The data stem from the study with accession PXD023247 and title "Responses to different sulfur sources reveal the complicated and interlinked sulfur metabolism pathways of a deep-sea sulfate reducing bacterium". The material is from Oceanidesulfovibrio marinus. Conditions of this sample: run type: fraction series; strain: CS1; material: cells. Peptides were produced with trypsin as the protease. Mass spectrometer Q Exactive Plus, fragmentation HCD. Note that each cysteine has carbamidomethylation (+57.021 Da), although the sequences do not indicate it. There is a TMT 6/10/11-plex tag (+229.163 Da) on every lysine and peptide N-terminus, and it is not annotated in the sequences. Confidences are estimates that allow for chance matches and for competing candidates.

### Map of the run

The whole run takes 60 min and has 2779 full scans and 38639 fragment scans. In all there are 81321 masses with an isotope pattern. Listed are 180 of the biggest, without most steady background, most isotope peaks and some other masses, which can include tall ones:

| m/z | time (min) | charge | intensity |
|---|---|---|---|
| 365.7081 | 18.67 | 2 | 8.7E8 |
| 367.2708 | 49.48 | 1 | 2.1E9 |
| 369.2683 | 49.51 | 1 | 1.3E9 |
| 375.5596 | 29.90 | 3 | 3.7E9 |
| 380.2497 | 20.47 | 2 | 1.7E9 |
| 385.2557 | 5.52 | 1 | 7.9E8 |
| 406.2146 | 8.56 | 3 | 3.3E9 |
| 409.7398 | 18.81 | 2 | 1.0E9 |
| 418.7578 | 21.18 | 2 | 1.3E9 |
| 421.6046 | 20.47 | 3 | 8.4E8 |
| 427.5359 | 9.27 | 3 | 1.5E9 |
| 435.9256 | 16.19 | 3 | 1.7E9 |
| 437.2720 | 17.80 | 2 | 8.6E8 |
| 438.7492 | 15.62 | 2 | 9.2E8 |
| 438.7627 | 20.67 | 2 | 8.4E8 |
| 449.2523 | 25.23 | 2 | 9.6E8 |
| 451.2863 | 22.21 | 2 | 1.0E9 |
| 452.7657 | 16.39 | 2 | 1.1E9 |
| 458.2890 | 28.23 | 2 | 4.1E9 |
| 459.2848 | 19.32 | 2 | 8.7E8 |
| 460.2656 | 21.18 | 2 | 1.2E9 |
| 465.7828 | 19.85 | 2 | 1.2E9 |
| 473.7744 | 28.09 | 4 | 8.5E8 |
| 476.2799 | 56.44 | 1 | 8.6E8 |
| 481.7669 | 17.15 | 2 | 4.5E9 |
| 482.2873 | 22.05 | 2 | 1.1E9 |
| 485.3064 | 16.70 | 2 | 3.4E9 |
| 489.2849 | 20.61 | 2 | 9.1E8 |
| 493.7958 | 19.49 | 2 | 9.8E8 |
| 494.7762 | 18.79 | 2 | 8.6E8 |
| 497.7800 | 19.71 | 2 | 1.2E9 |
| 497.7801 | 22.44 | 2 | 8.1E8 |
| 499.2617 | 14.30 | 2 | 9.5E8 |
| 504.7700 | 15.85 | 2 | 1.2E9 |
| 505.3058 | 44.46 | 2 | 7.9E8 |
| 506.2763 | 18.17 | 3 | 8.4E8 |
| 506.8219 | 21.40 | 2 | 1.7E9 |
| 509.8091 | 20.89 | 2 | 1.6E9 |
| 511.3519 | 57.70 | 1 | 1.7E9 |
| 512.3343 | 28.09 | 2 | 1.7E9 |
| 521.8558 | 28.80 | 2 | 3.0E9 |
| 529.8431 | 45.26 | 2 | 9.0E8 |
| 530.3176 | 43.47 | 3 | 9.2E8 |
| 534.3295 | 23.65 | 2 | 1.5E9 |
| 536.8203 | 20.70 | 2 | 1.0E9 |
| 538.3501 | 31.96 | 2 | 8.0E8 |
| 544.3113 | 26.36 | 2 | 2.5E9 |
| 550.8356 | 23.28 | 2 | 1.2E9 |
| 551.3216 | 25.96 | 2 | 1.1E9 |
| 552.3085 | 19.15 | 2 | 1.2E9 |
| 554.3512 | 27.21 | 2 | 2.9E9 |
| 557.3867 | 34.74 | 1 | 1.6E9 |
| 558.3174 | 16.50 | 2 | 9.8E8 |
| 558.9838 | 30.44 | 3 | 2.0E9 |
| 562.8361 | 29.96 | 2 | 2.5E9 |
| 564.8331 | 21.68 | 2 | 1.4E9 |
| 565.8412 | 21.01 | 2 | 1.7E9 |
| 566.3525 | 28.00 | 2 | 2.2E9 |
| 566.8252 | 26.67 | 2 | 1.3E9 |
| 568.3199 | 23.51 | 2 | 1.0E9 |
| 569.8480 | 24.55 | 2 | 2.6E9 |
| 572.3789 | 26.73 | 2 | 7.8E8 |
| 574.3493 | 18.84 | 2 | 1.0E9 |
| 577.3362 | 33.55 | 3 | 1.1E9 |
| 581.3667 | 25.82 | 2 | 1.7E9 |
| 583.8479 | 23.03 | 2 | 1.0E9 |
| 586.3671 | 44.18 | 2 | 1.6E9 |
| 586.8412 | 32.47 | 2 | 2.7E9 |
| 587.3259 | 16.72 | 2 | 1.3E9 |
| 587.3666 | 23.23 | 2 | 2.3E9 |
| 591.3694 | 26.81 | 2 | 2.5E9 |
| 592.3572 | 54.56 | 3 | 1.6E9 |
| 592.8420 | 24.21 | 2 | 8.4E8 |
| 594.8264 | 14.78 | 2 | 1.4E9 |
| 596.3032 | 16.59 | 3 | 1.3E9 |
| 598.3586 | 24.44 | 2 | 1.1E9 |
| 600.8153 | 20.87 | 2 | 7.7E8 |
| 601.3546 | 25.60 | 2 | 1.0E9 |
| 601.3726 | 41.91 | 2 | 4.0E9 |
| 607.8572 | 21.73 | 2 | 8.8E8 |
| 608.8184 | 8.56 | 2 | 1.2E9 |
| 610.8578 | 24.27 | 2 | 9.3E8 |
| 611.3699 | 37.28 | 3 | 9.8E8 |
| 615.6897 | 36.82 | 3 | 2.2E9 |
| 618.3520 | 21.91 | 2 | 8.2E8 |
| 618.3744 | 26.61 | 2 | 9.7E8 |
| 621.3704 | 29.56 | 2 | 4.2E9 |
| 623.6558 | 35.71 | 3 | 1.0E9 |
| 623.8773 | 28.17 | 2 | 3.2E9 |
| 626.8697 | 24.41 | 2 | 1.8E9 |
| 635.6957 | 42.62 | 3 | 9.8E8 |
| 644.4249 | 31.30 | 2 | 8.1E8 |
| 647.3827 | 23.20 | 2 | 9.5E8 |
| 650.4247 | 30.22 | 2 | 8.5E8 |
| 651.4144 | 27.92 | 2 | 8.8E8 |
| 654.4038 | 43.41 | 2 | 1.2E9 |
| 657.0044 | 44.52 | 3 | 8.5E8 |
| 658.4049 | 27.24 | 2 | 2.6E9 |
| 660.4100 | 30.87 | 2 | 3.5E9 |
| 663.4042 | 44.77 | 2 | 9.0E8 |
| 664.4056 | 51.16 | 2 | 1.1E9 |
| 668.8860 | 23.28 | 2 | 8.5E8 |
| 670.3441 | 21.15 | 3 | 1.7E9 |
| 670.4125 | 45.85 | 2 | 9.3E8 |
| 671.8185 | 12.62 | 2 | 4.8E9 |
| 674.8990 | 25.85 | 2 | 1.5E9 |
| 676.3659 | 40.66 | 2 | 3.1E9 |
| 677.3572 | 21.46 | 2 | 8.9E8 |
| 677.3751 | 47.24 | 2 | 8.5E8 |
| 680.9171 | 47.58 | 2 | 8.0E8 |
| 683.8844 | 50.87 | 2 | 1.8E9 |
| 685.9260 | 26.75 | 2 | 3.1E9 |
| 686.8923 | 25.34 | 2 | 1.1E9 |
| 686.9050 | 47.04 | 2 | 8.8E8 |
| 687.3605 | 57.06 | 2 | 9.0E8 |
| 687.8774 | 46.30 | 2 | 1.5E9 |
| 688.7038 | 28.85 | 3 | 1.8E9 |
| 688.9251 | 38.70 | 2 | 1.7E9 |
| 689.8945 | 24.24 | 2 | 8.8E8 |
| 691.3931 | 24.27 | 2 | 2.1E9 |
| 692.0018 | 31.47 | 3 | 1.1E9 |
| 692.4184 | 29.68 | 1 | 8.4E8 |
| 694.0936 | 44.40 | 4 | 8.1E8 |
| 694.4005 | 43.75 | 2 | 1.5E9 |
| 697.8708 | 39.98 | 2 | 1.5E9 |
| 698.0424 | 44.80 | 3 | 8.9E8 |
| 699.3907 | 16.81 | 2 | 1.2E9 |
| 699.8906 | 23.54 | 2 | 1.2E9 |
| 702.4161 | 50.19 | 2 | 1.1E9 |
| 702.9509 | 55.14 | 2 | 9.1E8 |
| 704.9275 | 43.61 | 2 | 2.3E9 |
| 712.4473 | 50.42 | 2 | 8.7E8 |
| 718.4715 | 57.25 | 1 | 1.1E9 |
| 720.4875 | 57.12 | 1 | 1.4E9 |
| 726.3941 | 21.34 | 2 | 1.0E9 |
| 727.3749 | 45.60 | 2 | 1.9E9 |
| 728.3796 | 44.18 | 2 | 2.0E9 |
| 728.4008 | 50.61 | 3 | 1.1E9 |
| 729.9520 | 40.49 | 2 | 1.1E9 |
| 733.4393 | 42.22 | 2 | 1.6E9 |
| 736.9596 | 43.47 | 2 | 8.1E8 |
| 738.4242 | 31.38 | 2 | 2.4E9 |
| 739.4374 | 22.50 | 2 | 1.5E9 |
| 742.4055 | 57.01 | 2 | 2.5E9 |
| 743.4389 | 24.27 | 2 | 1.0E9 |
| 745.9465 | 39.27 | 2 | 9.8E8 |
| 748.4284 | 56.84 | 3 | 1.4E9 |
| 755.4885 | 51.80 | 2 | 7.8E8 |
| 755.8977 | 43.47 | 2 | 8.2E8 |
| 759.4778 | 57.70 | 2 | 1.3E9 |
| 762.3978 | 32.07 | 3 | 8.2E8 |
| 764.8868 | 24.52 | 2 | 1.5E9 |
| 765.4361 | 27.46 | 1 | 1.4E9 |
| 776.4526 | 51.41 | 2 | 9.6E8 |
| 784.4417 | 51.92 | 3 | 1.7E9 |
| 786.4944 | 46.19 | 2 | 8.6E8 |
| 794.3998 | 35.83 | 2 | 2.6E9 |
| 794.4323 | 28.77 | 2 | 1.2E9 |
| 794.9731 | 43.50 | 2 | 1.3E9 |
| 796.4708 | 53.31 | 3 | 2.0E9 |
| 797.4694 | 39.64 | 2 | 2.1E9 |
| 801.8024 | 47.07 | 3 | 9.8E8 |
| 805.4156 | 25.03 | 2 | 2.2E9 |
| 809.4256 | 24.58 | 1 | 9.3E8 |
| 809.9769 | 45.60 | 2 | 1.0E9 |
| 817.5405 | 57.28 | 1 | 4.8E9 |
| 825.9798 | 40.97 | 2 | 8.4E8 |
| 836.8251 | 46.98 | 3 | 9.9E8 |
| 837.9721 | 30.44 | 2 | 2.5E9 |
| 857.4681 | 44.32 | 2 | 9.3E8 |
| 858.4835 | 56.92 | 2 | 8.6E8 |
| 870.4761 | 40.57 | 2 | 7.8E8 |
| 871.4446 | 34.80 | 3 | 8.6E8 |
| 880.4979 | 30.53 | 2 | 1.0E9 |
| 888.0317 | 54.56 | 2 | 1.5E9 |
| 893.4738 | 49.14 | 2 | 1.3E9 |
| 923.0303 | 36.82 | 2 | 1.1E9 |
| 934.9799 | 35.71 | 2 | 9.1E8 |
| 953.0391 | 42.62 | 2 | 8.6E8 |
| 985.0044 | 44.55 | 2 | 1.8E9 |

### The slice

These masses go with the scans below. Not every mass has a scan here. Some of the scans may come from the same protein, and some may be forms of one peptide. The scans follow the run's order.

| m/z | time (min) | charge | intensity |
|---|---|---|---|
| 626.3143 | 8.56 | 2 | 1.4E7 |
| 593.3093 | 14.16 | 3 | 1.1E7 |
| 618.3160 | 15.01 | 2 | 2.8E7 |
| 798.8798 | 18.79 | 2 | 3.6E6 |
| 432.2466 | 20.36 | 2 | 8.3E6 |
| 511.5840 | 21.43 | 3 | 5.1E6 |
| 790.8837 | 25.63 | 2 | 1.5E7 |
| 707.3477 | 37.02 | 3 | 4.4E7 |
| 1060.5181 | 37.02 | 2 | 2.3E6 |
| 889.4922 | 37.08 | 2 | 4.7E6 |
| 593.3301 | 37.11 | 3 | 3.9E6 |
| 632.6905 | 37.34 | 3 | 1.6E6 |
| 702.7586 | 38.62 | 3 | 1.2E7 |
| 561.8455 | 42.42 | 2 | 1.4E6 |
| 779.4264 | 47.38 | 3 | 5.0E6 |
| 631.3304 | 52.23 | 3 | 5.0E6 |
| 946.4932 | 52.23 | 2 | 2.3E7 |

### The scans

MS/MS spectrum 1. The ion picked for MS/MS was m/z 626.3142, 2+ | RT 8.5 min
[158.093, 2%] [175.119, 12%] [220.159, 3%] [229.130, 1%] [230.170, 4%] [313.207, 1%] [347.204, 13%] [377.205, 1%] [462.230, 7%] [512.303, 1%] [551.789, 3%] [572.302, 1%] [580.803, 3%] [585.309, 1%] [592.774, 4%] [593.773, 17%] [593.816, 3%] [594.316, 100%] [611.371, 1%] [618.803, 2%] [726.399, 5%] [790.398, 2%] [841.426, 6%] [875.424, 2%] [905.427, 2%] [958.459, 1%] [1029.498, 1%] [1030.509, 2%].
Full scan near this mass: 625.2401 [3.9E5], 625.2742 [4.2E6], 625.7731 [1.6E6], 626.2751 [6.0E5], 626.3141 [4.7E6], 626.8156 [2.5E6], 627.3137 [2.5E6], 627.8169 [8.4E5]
First choice: M[Oxidation]AQVDDTAR
Confidence in the match: 0.99
From: Uncharacterized protein (DQK91_13725, A0A6P1ZGT9)
Peak annotations:
175.12 y1
347.20 y3
462.23 y4
875.42 y8
377.21 b1
790.40 b5
905.43 b6
158.09 y1-NH3
229.13 y2-NH3
512.30 b3-CH4SO
611.37 b4-CH4SO
726.40 b5-CH4SO
841.43 b6-CH4SO
594.32 precursor-CH4SO^2
230.17 tag ion

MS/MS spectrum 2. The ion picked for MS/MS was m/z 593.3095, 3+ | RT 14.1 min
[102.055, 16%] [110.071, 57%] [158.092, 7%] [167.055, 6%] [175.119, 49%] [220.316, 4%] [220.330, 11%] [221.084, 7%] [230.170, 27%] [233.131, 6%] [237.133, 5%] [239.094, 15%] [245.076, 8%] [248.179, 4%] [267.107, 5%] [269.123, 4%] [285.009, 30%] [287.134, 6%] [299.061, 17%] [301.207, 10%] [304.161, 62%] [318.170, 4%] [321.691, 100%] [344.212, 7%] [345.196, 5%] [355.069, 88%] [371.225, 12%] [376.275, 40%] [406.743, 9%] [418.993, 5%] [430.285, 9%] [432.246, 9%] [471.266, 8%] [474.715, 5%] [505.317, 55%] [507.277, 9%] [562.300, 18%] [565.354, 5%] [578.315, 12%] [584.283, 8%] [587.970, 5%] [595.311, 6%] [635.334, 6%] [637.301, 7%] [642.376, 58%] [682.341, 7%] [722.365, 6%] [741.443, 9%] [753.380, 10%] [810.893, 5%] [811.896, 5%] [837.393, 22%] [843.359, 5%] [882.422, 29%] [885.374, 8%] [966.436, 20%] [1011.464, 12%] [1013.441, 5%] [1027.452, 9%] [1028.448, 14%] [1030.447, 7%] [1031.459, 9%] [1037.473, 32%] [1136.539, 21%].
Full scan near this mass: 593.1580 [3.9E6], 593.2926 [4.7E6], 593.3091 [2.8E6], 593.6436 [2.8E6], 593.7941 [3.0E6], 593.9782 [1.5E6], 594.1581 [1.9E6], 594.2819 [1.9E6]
First choice: NYAGSDEAVHEK
Confidence in the match: 0.99
From: YihY family inner membrane protein (E8L03_10415, A0ABX6NHV3)
Peak annotations:
376.28 y1
505.32 y2
642.38 y3
321.69 y3^2
741.44 y4
371.23 y4^2
406.74 y5^2
471.27 y6^2
344.21 b1
507.28 b2
578.32 b3
635.33 b4
722.37 b5
837.39 b6
966.44 b7
1037.47 b8
1136.54 b9
637.30 b10^2
237.13 internal VH
245.08 internal DE
267.11 internal HE
102.06 imm E
110.07 imm H
230.17 tag ion
Likely also present: AMYSAEER, charge 2, m/z 593.29; its peaks: y1 175.12, y2 304.16, b2 432.25, b3 595.31, b4 682.34, b5 753.38, b6 882.42, y7 885.37, b7 1011.46

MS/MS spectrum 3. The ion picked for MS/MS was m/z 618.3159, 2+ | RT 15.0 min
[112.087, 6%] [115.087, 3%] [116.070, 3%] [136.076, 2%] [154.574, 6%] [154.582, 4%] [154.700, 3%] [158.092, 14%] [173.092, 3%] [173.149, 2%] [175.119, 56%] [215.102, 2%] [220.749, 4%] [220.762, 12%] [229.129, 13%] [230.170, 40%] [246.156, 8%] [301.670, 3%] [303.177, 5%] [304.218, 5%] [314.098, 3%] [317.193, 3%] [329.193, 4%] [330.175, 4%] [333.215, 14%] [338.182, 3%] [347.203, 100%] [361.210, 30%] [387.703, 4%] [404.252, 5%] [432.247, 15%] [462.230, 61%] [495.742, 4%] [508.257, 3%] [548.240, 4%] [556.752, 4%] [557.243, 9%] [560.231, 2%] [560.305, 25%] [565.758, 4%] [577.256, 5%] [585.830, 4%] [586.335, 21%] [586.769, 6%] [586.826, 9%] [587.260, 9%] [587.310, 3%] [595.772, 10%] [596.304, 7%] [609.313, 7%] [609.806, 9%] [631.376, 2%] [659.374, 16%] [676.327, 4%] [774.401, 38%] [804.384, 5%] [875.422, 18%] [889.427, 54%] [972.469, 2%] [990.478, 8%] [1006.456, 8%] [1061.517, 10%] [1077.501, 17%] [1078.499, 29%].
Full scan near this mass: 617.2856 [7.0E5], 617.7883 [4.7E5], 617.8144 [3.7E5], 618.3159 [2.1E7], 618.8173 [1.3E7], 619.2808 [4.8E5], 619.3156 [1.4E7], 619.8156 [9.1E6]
Compared with scan 1, the neutral mass is about 16.00 Da lighter. Shared peaks include that scan's y1, y3, y4 and y8. Shifted by that mass: scan 1's b1 to 361.21, b5 to 774.40, b6 to 889.43.
First choice: MAQVDDTAR
Confidence in the match: 0.99
From: Uncharacterized protein (DQK91_13725, A0A6P1ZGT9)
Peak annotations:
175.12 y1
246.16 y2
347.20 y3
462.23 y4
577.26 y5
676.33 y6
804.38 y7
875.42 y8
361.21 b1
432.25 b2
560.31 b3
659.37 b4
774.40 b5
889.43 b6
990.48 b7
1061.52 b8
158.09 y1-NH3
229.13 y2-NH3
329.19 y3-H2O
330.18 y3-NH3
560.23 y5-NH3
972.47 b7-H2O
333.22 a1
404.25 a2
631.38 a4
609.31 precursor-H2O^2
609.81 precursor-NH3^2
173.09 internal TA
215.10 internal VD
112.09 imm R-NH3
230.17 tag ion

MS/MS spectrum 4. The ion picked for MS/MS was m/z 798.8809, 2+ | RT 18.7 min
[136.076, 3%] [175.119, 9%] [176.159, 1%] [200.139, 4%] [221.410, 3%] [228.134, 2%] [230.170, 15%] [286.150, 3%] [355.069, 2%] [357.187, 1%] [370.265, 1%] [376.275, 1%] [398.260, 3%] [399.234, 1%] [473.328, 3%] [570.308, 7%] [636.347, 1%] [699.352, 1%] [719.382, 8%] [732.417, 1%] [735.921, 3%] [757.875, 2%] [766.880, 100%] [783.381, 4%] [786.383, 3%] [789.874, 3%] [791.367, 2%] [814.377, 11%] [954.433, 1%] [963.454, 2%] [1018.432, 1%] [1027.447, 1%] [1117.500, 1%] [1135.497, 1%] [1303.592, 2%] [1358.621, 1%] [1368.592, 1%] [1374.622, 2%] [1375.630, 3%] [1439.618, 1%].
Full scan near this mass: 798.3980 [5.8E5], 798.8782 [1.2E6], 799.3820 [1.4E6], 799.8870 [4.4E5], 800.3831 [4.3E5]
First choice: PAGDEDM[Oxidation]GYLQR
Confidence in the match: 0.99
From: Uncharacterized protein (DQK91_13725, A0A6P1ZGT9)
Peak annotations:
175.12 y1
636.35 y5
783.38 y6
1027.45 y8
398.26 b2
570.31 b4
699.35 b5
814.38 b6
1018.43 b8
286.15 y2-NH3
399.23 y3-NH3
719.38 y6-CH4SO
963.45 y8-CH4SO
1135.50 y10-CH4SO
954.43 b8-CH4SO
1117.50 b9-CH4SO
370.27 a2
786.38 a6
766.88 precursor-CH4SO^2
789.87 precursor-H2O^2
136.08 imm Y
230.17 tag ion

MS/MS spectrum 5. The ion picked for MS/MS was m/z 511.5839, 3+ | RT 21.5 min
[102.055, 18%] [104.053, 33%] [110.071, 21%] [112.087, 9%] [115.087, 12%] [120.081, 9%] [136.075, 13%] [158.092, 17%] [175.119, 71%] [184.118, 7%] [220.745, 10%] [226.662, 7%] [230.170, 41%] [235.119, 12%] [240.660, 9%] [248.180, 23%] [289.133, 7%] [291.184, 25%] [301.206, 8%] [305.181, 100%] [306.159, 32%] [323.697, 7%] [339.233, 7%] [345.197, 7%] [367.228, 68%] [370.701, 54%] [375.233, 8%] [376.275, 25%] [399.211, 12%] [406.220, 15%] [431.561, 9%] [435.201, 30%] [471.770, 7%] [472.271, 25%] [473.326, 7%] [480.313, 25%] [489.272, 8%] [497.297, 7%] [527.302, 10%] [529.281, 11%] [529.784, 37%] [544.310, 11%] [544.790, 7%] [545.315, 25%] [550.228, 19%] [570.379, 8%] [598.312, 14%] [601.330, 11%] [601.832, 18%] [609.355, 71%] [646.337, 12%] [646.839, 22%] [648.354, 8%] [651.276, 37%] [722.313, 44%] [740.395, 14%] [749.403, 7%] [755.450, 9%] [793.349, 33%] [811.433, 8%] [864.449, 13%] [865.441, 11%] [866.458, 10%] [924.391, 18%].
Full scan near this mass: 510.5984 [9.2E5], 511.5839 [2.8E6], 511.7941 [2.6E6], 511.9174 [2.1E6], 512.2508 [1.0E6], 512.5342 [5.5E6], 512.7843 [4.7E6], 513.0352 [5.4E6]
First choice: HLEMAATDEMR
Confidence in the match: 0.99
From: Pyridoxine 5'-phosphate synthase (pdxJ, A0A6P1ZJU8)
Peak annotations:
175.12 y1
306.16 y2
435.20 y3
550.23 y4
651.28 y5
722.31 y6
793.35 y7
924.39 y8
367.23 b1
184.12 b1^2
480.31 b2
240.66 b2^2
609.36 b3
305.18 b3^2
740.40 b4
370.70 b4^2
811.43 b5
406.22 b5^2
158.09 y1-NH3
289.13 y2-NH3
339.23 a1
102.06 imm E
104.05 imm M
110.07 imm H
112.09 imm R-NH3
230.17 tag ion

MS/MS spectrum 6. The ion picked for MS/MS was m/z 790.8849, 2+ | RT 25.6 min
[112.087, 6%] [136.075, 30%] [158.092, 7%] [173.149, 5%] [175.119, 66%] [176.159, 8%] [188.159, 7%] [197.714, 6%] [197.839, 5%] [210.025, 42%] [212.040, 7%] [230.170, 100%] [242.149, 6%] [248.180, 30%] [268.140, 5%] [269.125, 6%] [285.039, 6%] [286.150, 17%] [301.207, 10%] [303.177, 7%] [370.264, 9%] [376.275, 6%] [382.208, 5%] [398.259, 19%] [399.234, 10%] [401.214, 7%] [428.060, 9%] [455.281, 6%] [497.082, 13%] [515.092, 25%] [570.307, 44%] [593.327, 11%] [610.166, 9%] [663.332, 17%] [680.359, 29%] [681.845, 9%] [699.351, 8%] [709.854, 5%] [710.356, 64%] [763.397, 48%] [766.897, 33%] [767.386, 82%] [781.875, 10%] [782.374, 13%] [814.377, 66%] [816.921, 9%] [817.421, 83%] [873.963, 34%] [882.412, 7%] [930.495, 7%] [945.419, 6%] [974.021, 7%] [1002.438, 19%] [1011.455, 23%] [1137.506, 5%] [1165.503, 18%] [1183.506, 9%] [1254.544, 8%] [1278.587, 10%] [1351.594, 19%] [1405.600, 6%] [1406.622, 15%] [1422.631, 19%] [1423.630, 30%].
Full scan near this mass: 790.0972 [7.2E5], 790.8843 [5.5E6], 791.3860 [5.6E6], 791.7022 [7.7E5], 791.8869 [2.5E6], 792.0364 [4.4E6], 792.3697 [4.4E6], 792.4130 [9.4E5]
Compared with scan 4, the neutral mass is about 15.99 Da lighter. Recurring here: that scan's b2, b4, b5, b6 and y1. Shifted by that mass: that scan's b8 to 1002.44, y6 to 767.39, y8 to 1011.46.
First choice: PAGDEDMGYLQR
Confidence in the match: 0.99
From: Uncharacterized protein (DQK91_13725, A0A6P1ZGT9)
Peak annotations:
175.12 y1
303.18 y2
767.39 y6
882.41 y7
1011.46 y8
1183.51 y10
1254.54 y11
398.26 b2
455.28 b3
570.31 b4
699.35 b5
814.38 b6
945.42 b7
1002.44 b8
1165.50 b9
1278.59 b10
158.09 y1-NH3
286.15 y2-NH3
399.23 y3-NH3
370.26 a2
1137.51 a9
781.88 precursor-H2O^2
782.37 precursor-NH3^2
242.15 internal LQ
112.09 imm R-NH3
136.08 imm Y
230.17 tag ion

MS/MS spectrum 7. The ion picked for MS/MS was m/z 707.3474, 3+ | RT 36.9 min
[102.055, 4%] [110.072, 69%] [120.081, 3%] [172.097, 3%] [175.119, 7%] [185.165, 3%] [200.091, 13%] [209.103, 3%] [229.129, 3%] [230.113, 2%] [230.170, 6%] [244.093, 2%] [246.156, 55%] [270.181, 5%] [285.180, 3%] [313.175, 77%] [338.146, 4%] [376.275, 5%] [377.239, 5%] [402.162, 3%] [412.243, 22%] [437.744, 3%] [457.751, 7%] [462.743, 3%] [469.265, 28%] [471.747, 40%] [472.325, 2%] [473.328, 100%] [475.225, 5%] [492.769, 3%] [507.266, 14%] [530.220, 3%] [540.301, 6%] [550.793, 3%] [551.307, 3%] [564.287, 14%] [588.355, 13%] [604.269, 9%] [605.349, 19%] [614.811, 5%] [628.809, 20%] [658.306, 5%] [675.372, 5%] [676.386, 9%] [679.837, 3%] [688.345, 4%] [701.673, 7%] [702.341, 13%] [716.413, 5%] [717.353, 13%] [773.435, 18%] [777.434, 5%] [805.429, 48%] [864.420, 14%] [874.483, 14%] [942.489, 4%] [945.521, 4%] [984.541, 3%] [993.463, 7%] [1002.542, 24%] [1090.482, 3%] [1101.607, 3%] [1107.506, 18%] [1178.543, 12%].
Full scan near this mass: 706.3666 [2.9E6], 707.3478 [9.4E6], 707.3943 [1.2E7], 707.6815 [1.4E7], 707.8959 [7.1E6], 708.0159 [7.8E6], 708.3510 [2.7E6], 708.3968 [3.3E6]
First choice: FIDAEHANEFIENDAR
Confidence in the match: 0.99
From: PTS mannose/fructose/sorbose transporter subunit IIB (DQK91_20880, A0A6P1ZC71)
Peak annotations:
175.12 y1
246.16 y2
475.23 y4
604.27 y5
717.35 y6
864.42 y7
993.46 y8
1107.51 y9
1178.54 y10
658.31 y11^2
377.24 b1
605.35 b3
676.39 b4
805.43 b5
942.49 b6
471.75 b6^2
507.27 b7^2
564.29 b8^2
628.81 b9^2
702.34 b10^2
229.13 y2-NH3
1090.48 y9-NH3
462.74 b6-H2O^2
777.43 a5
701.67 precursor-NH3^3
209.10 internal HA
244.09 internal NE
338.15 internal AEH
102.06 imm E
110.07 imm H
120.08 imm F
230.17 tag ion

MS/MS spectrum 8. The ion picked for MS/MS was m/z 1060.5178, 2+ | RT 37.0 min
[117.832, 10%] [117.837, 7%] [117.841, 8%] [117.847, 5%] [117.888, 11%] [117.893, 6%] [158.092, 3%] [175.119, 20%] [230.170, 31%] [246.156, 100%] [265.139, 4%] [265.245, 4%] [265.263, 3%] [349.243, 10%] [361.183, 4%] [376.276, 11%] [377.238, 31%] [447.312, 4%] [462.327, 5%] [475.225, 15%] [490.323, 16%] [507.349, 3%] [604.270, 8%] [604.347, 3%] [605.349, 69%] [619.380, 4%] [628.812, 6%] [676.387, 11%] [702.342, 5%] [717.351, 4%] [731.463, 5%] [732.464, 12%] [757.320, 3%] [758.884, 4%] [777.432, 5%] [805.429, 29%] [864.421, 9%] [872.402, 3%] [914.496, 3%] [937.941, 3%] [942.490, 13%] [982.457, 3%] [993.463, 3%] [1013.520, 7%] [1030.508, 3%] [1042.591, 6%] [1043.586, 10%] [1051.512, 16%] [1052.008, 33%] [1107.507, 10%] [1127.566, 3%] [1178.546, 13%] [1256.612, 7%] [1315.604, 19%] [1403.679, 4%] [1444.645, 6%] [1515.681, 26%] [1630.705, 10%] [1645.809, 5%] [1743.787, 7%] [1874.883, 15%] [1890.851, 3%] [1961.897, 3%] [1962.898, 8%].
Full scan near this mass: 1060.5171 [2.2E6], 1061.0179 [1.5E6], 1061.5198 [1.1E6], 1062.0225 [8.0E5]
The same neutral mass as scan 7, at another charge and at about the same time. The peaks in common include scan 7's y2, y4, y5, y6, y7, y8, y9 and y10.
First choice: FIDAEHANEFIENDAR
Confidence in the match: 0.99
From: PTS mannose/fructose/sorbose transporter subunit IIB (DQK91_20880, A0A6P1ZC71)
Peak annotations:
175.12 y1
246.16 y2
361.18 y3
475.23 y4
604.27 y5
717.35 y6
864.42 y7
993.46 y8
1107.51 y9
1178.55 y10
1315.60 y11
1444.65 y12
1515.68 y13
1630.71 y14
1743.79 y15
872.40 y15^2
377.24 b1
490.32 b2
605.35 b3
676.39 b4
805.43 b5
942.49 b6
1013.52 b7
1127.57 b8
1256.61 b9
628.81 b9^2
1403.68 b10
702.34 b10^2
758.88 b11^2
1645.81 b12
1874.88 b14
937.94 b14^2
158.09 y1-NH3
349.24 a1
462.33 a2
777.43 a5
914.50 a6
1051.51 precursor-H2O^2
1052.01 precursor-NH3^2
230.17 tag ion

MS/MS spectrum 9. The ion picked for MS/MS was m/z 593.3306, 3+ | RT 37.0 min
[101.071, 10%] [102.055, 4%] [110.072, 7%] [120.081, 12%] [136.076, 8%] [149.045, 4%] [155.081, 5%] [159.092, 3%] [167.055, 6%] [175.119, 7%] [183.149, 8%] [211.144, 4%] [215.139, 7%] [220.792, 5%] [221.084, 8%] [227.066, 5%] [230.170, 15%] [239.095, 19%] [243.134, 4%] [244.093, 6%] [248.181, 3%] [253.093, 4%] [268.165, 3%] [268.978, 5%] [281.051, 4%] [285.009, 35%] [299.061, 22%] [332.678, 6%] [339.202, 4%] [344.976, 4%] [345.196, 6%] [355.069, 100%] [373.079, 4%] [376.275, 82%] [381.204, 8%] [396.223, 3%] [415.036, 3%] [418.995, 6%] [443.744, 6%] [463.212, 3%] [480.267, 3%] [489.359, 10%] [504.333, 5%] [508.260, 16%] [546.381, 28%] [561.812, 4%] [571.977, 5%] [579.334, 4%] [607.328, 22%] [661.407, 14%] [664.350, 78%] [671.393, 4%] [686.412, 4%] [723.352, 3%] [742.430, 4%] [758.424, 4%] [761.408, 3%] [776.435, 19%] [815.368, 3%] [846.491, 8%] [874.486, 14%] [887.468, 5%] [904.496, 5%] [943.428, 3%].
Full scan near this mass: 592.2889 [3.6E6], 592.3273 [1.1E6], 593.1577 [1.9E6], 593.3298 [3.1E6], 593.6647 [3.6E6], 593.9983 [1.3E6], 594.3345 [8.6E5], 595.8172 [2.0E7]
First choice: DYVGPLQDDGIK
Confidence in the match: 0.99
From: Pyridoxine 5'-phosphate synthase (pdxJ, A0A6P1ZJU8)
Peak annotations:
376.28 y1
489.36 y2
546.38 y3
661.41 y4
776.44 y5
904.50 y6
345.20 b1
508.26 b2
607.33 b3
664.35 b4
761.41 b5
874.49 b6
758.42 y5-H2O
887.47 y6-NH3
443.74 y6-H2O^2
480.27 a2
579.33 a3
846.49 a6
155.08 internal GP
183.15 internal PL-CO
211.14 internal PL
244.09 internal QD
268.17 internal GPL
339.20 internal PLQ
396.22 internal GPLQ
101.07 imm Q
136.08 imm Y
230.17 tag ion

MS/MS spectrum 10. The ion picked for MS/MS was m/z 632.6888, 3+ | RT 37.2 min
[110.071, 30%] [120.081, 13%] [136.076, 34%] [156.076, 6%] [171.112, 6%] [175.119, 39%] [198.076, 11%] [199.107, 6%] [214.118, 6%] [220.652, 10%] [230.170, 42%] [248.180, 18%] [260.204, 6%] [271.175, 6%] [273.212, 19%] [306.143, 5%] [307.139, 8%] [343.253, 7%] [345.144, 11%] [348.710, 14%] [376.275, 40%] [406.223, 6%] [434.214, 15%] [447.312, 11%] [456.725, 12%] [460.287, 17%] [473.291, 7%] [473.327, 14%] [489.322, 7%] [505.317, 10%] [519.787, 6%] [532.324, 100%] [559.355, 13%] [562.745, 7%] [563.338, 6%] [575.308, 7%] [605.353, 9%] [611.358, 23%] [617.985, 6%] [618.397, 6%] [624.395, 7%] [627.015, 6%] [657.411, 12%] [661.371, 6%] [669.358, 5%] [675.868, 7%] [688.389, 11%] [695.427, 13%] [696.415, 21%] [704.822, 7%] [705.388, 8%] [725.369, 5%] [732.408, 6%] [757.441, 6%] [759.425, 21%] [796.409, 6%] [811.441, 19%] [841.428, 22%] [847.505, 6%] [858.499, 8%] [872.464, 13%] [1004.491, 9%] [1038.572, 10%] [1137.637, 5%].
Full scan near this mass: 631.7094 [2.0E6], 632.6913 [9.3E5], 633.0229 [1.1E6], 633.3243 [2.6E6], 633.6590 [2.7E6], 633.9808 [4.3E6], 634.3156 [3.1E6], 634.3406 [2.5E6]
First choice: M[Oxidation]PTLAVNIDHVATIR
Confidence in the match: 0.99
From: Pyridoxine 5'-phosphate synthase (pdxJ, A0A6P1ZJU8)
Peak annotations:
175.12 y1
460.29 y4
559.36 y5
696.42 y6
348.71 y6^2
811.44 y7
406.22 y7^2
1038.57 y9
519.79 y9^2
1137.64 y10
575.31 b3
688.39 b4
759.43 b5
858.50 b6
669.36 b10^2
271.18 y2-NH3
624.40 b4-CH4SO
695.43 b5-CH4SO
611.36 precursor-CH4SO^3
627.02 precursor-NH3^3
110.07 imm H
230.17 tag ion

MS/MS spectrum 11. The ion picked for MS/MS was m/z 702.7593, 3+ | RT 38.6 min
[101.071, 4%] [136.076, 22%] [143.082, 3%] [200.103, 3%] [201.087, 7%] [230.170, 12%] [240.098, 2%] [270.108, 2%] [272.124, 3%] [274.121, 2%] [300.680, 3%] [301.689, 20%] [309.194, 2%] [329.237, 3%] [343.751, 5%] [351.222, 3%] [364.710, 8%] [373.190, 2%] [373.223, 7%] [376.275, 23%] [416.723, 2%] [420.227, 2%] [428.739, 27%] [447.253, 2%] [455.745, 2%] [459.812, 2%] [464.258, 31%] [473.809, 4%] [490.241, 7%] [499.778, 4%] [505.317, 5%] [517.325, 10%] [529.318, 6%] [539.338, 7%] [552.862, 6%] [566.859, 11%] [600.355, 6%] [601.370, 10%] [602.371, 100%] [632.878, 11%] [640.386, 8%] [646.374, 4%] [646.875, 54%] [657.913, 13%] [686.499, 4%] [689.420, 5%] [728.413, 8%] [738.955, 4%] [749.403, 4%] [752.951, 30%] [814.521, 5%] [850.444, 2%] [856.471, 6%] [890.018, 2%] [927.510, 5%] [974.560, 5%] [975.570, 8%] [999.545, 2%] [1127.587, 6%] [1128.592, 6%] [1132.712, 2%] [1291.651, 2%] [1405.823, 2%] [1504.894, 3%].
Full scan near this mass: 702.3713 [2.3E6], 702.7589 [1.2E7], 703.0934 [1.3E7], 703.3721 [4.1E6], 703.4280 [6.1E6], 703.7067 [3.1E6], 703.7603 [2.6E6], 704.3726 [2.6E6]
First choice: VKPYSVCLVPEK
Confidence in the match: 0.99
From: Pyridoxine 5'-phosphate synthase (pdxJ, A0A6P1ZJU8)
Peak annotations:
376.28 y1
505.32 y2
602.37 y3
301.69 y3^2
351.22 y4^2
814.52 y5
974.56 y6
329.24 b1
686.50 b2
343.75 b2^2
473.81 b4^2
517.33 b5^2
1132.71 b6
566.86 b6^2
646.88 b7^2
1405.82 b8
1504.89 b9
752.95 b9^2
274.12 internal CL
373.19 internal VCL
136.08 imm Y
230.17 tag ion

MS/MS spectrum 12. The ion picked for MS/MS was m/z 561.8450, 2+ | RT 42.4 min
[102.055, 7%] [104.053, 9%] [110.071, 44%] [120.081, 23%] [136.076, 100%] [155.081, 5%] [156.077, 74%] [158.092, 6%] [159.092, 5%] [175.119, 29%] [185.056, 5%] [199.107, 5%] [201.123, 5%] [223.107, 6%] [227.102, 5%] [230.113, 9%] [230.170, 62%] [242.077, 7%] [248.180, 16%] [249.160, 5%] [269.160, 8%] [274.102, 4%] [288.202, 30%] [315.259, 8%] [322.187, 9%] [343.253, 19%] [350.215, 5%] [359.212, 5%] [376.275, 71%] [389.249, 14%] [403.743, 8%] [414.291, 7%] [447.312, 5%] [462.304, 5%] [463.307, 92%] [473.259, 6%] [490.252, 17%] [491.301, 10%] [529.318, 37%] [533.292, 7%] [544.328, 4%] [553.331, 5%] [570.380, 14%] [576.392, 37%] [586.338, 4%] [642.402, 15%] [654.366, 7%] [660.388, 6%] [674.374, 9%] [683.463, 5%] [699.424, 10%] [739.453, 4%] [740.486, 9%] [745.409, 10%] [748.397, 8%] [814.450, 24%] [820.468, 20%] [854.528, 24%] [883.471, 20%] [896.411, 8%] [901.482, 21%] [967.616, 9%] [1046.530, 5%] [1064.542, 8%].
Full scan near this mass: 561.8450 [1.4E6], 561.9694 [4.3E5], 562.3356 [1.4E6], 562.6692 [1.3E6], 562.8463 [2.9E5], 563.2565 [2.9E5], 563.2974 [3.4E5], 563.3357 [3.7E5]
First choice: ILNIGNLH
Confidence in the match: 0.99
From: PTS mannose/fructose/sorbose transporter subunit IIB (DQK91_20880, A0A6P1ZC71)
Peak annotations:
156.08 y1
269.16 y2
343.25 b1
570.38 b3
683.46 b4
740.49 b5
854.53 b6
967.62 b7
315.26 a1
553.33 precursor-NH3^2
110.07 imm H
230.17 tag ion

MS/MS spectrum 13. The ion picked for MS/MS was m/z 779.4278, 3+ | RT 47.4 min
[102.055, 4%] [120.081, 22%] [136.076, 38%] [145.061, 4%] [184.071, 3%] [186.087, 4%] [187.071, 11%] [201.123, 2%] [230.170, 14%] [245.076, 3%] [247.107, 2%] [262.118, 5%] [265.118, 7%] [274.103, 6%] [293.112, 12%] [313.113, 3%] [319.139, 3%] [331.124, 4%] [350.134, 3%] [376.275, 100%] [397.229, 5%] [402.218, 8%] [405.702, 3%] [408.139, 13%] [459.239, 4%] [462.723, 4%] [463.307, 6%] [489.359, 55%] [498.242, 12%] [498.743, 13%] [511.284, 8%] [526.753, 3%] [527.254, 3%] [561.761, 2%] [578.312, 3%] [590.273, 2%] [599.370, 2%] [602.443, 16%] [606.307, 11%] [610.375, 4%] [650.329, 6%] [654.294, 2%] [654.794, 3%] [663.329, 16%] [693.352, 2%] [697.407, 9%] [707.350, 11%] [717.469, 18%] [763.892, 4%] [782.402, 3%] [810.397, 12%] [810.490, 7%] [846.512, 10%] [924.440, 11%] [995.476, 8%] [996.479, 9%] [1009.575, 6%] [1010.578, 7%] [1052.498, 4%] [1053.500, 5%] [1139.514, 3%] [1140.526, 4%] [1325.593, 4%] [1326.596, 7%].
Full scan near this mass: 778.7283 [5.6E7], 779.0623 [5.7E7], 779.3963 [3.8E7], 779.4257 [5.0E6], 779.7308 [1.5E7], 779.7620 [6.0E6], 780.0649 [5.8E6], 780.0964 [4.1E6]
First choice: VNVGHGLDYDNILSFSK
Confidence in the match: 0.99
From: Pyridoxine 5'-phosphate synthase (pdxJ, A0A6P1ZJU8)
Peak annotations:
376.28 y1
463.31 y2
610.38 y3
697.41 y4
810.49 y5
599.37 b4
397.23 b6^2
511.28 b8^2
650.33 b10^2
707.35 b11^2
763.89 b12^2
120.08 imm F
136.08 imm Y
230.17 tag ion
Likely also present: GDGFGFNAGSGEYEDLIK, charge 3, m/z 778.73; its peaks: b2 402.22, b3 459.24, y2 489.36, y3 602.44, b4 606.31, b5 663.33, y4 717.47, b6 810.40, y5 846.51, b7 924.44, b8 995.48, y6 1009.58, b9 1052.50, b12 1325.59

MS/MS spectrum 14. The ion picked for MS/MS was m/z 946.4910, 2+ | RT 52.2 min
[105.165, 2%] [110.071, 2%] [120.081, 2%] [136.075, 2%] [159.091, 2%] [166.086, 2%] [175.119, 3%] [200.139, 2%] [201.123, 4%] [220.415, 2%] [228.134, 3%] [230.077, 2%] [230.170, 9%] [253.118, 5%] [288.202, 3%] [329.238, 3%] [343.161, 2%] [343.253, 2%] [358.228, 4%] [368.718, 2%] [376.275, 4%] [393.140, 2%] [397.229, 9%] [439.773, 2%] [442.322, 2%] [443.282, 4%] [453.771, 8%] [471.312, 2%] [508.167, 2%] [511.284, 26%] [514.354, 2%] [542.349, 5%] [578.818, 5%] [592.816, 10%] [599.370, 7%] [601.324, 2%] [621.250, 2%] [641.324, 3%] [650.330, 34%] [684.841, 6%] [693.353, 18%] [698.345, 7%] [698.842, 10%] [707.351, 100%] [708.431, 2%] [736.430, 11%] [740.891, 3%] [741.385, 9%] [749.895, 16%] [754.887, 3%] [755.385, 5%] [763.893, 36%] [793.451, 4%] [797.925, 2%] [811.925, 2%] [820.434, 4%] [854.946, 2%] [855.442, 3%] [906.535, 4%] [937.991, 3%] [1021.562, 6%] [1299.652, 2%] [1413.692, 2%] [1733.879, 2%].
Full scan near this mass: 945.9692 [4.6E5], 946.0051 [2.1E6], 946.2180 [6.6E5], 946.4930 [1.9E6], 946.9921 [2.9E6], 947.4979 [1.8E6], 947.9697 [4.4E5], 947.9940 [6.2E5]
Against scan 13, the neutral mass is about 444.29 Da lighter. Shared peaks include that scan's b4, b8^2, b10^2, b11^2 and b12^2. Moved by the same mass: that scan's y3 to 166.09 (y1 here), y4 to 253.12 (y2 here).
First choice: VNVGHGLDYDNILSF
Confidence in the match: 0.99
From: Pyridoxine 5'-phosphate synthase (pdxJ, A0A6P1ZJU8)
Peak annotations:
166.09 y1
253.12 y2
329.24 b1
443.28 b2
542.35 b3
599.37 b4
736.43 b5
793.45 b6
906.54 b7
453.77 b7^2
1021.56 b8
511.28 b8^2
592.82 b9^2
1299.65 b10
650.33 b10^2
1413.69 b11
707.35 b11^2
763.89 b12^2
820.43 b13^2
641.32 b10-H2O^2
698.35 b11-H2O^2
698.84 b11-NH3^2
754.89 b12-H2O^2
755.39 b12-NH3^2
811.93 b13-NH3^2
854.95 b14-H2O^2
855.44 b14-NH3^2
514.35 a3
708.43 a5
200.14 internal NI-CO
201.12 internal LS
228.13 internal NI
230.08 internal DN
343.16 internal DNI
393.14 internal YDN
508.17 internal DYDN
110.07 imm H
120.08 imm F
136.08 imm Y
230.17 tag ion

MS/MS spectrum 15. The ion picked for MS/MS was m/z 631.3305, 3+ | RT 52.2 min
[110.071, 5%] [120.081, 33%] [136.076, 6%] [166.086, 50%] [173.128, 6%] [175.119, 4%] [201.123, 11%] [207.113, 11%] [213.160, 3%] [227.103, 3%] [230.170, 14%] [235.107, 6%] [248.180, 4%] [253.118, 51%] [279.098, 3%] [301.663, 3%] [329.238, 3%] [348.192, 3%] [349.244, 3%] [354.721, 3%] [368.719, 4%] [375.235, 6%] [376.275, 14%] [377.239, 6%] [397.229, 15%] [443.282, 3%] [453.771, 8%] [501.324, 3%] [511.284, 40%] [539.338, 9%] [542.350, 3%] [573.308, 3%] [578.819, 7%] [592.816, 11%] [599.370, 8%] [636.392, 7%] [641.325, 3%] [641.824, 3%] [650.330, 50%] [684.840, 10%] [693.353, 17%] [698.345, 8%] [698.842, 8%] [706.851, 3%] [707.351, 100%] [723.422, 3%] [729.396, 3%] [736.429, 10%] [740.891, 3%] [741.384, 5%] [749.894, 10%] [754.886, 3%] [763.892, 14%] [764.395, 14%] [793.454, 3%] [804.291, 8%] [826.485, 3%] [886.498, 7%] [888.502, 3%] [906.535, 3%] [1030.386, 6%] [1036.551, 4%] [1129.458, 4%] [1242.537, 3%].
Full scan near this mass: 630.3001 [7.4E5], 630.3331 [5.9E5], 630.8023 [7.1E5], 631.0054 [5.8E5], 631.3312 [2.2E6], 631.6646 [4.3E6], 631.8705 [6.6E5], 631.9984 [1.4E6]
Same neutral mass as scan 14, at another charge and at about the same time. Shared peaks include scan 14's b7^2, b8^2, b9^2, b10^2, b11^2, b12^2, y1 and y2.
First choice: VNVGHGLDYDNILSF
Confidence in the match: 0.99
From: Pyridoxine 5'-phosphate synthase (pdxJ, A0A6P1ZJU8)
Peak annotations:
166.09 y1
253.12 y2
329.24 b1
443.28 b2
542.35 b3
599.37 b4
736.43 b5
368.72 b5^2
793.45 b6
397.23 b6^2
906.54 b7
453.77 b7^2
511.28 b8^2
592.82 b9^2
650.33 b10^2
707.35 b11^2
763.89 b12^2
235.11 y2-H2O
348.19 y3-H2O
641.33 b10-H2O^2
698.35 b11-H2O^2
698.84 b11-NH3^2
754.89 b12-H2O^2
173.13 internal LS-CO
201.12 internal LS
279.10 internal DY
110.07 imm H
120.08 imm F
136.08 imm Y
230.17 tag ion
641.82 b10-H2O^2 iso1
764.40 b12^2 iso1

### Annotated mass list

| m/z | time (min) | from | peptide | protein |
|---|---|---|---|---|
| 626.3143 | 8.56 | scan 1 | M[Oxidation]AQVDDTAR | Uncharacterized protein (A0A6P1ZGT9) |
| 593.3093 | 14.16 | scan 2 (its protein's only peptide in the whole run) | NYAGSDEAVHEK | YihY family inner membrane protein (A0ABX6NHV3) (rests on one peptide) |
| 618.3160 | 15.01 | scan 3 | MAQVDDTAR | Uncharacterized protein (A0A6P1ZGT9) |
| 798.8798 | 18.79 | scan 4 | PAGDEDM[Oxidation]GYLQR | Uncharacterized protein (A0A6P1ZGT9) |
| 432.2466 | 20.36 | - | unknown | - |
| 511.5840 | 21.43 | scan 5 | HLEMAATDEMR | pdxJ |
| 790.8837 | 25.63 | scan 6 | PAGDEDMGYLQR | Uncharacterized protein (A0A6P1ZGT9) |
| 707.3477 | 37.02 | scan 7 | FIDAEHANEFIENDAR | PTS mannose/fructose/sorbose transporter subunit IIB (A0A6P1ZC71) |
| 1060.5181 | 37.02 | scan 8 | FIDAEHANEFIENDAR | PTS mannose/fructose/sorbose transporter subunit IIB (A0A6P1ZC71) |
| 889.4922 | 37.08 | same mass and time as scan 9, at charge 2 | DYVGPLQDDGIK | pdxJ |
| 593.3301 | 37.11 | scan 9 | DYVGPLQDDGIK | pdxJ |
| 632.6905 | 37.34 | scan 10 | M[Oxidation]PTLAVNIDHVATIR | pdxJ |
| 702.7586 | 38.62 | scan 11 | VKPYSVCLVPEK | pdxJ |
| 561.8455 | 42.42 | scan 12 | ILNIGNLH | PTS mannose/fructose/sorbose transporter subunit IIB (A0A6P1ZC71) |
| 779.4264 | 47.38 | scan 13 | VNVGHGLDYDNILSFSK | pdxJ |
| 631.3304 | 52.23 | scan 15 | VNVGHGLDYDNILSF | pdxJ |
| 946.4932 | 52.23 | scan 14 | VNVGHGLDYDNILSF | pdxJ |

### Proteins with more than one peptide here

- Scans 1, 3, 4 and 6: 2 peptides of Uncharacterized protein (DQK91_13725, A0A6P1ZGT9). These scans cover residues 62-70 and 98-109 of its 265 residues.
- Scans 5, 9, 10, 11, 13, 14 and 15: 6 peptides of Pyridoxine 5'-phosphate synthase (pdxJ, A0A6P1ZJU8). These scans cover residues 1-15, 68-78, 84-95, 116-127 and 187-203 of its 241 residues.
- Scans 7, 8 and 12: 2 peptides of PTS mannose/fructose/sorbose transporter subunit IIB (DQK91_20880, A0A6P1ZC71). These scans cover residues 57-72 and 100-107 of its 155 residues.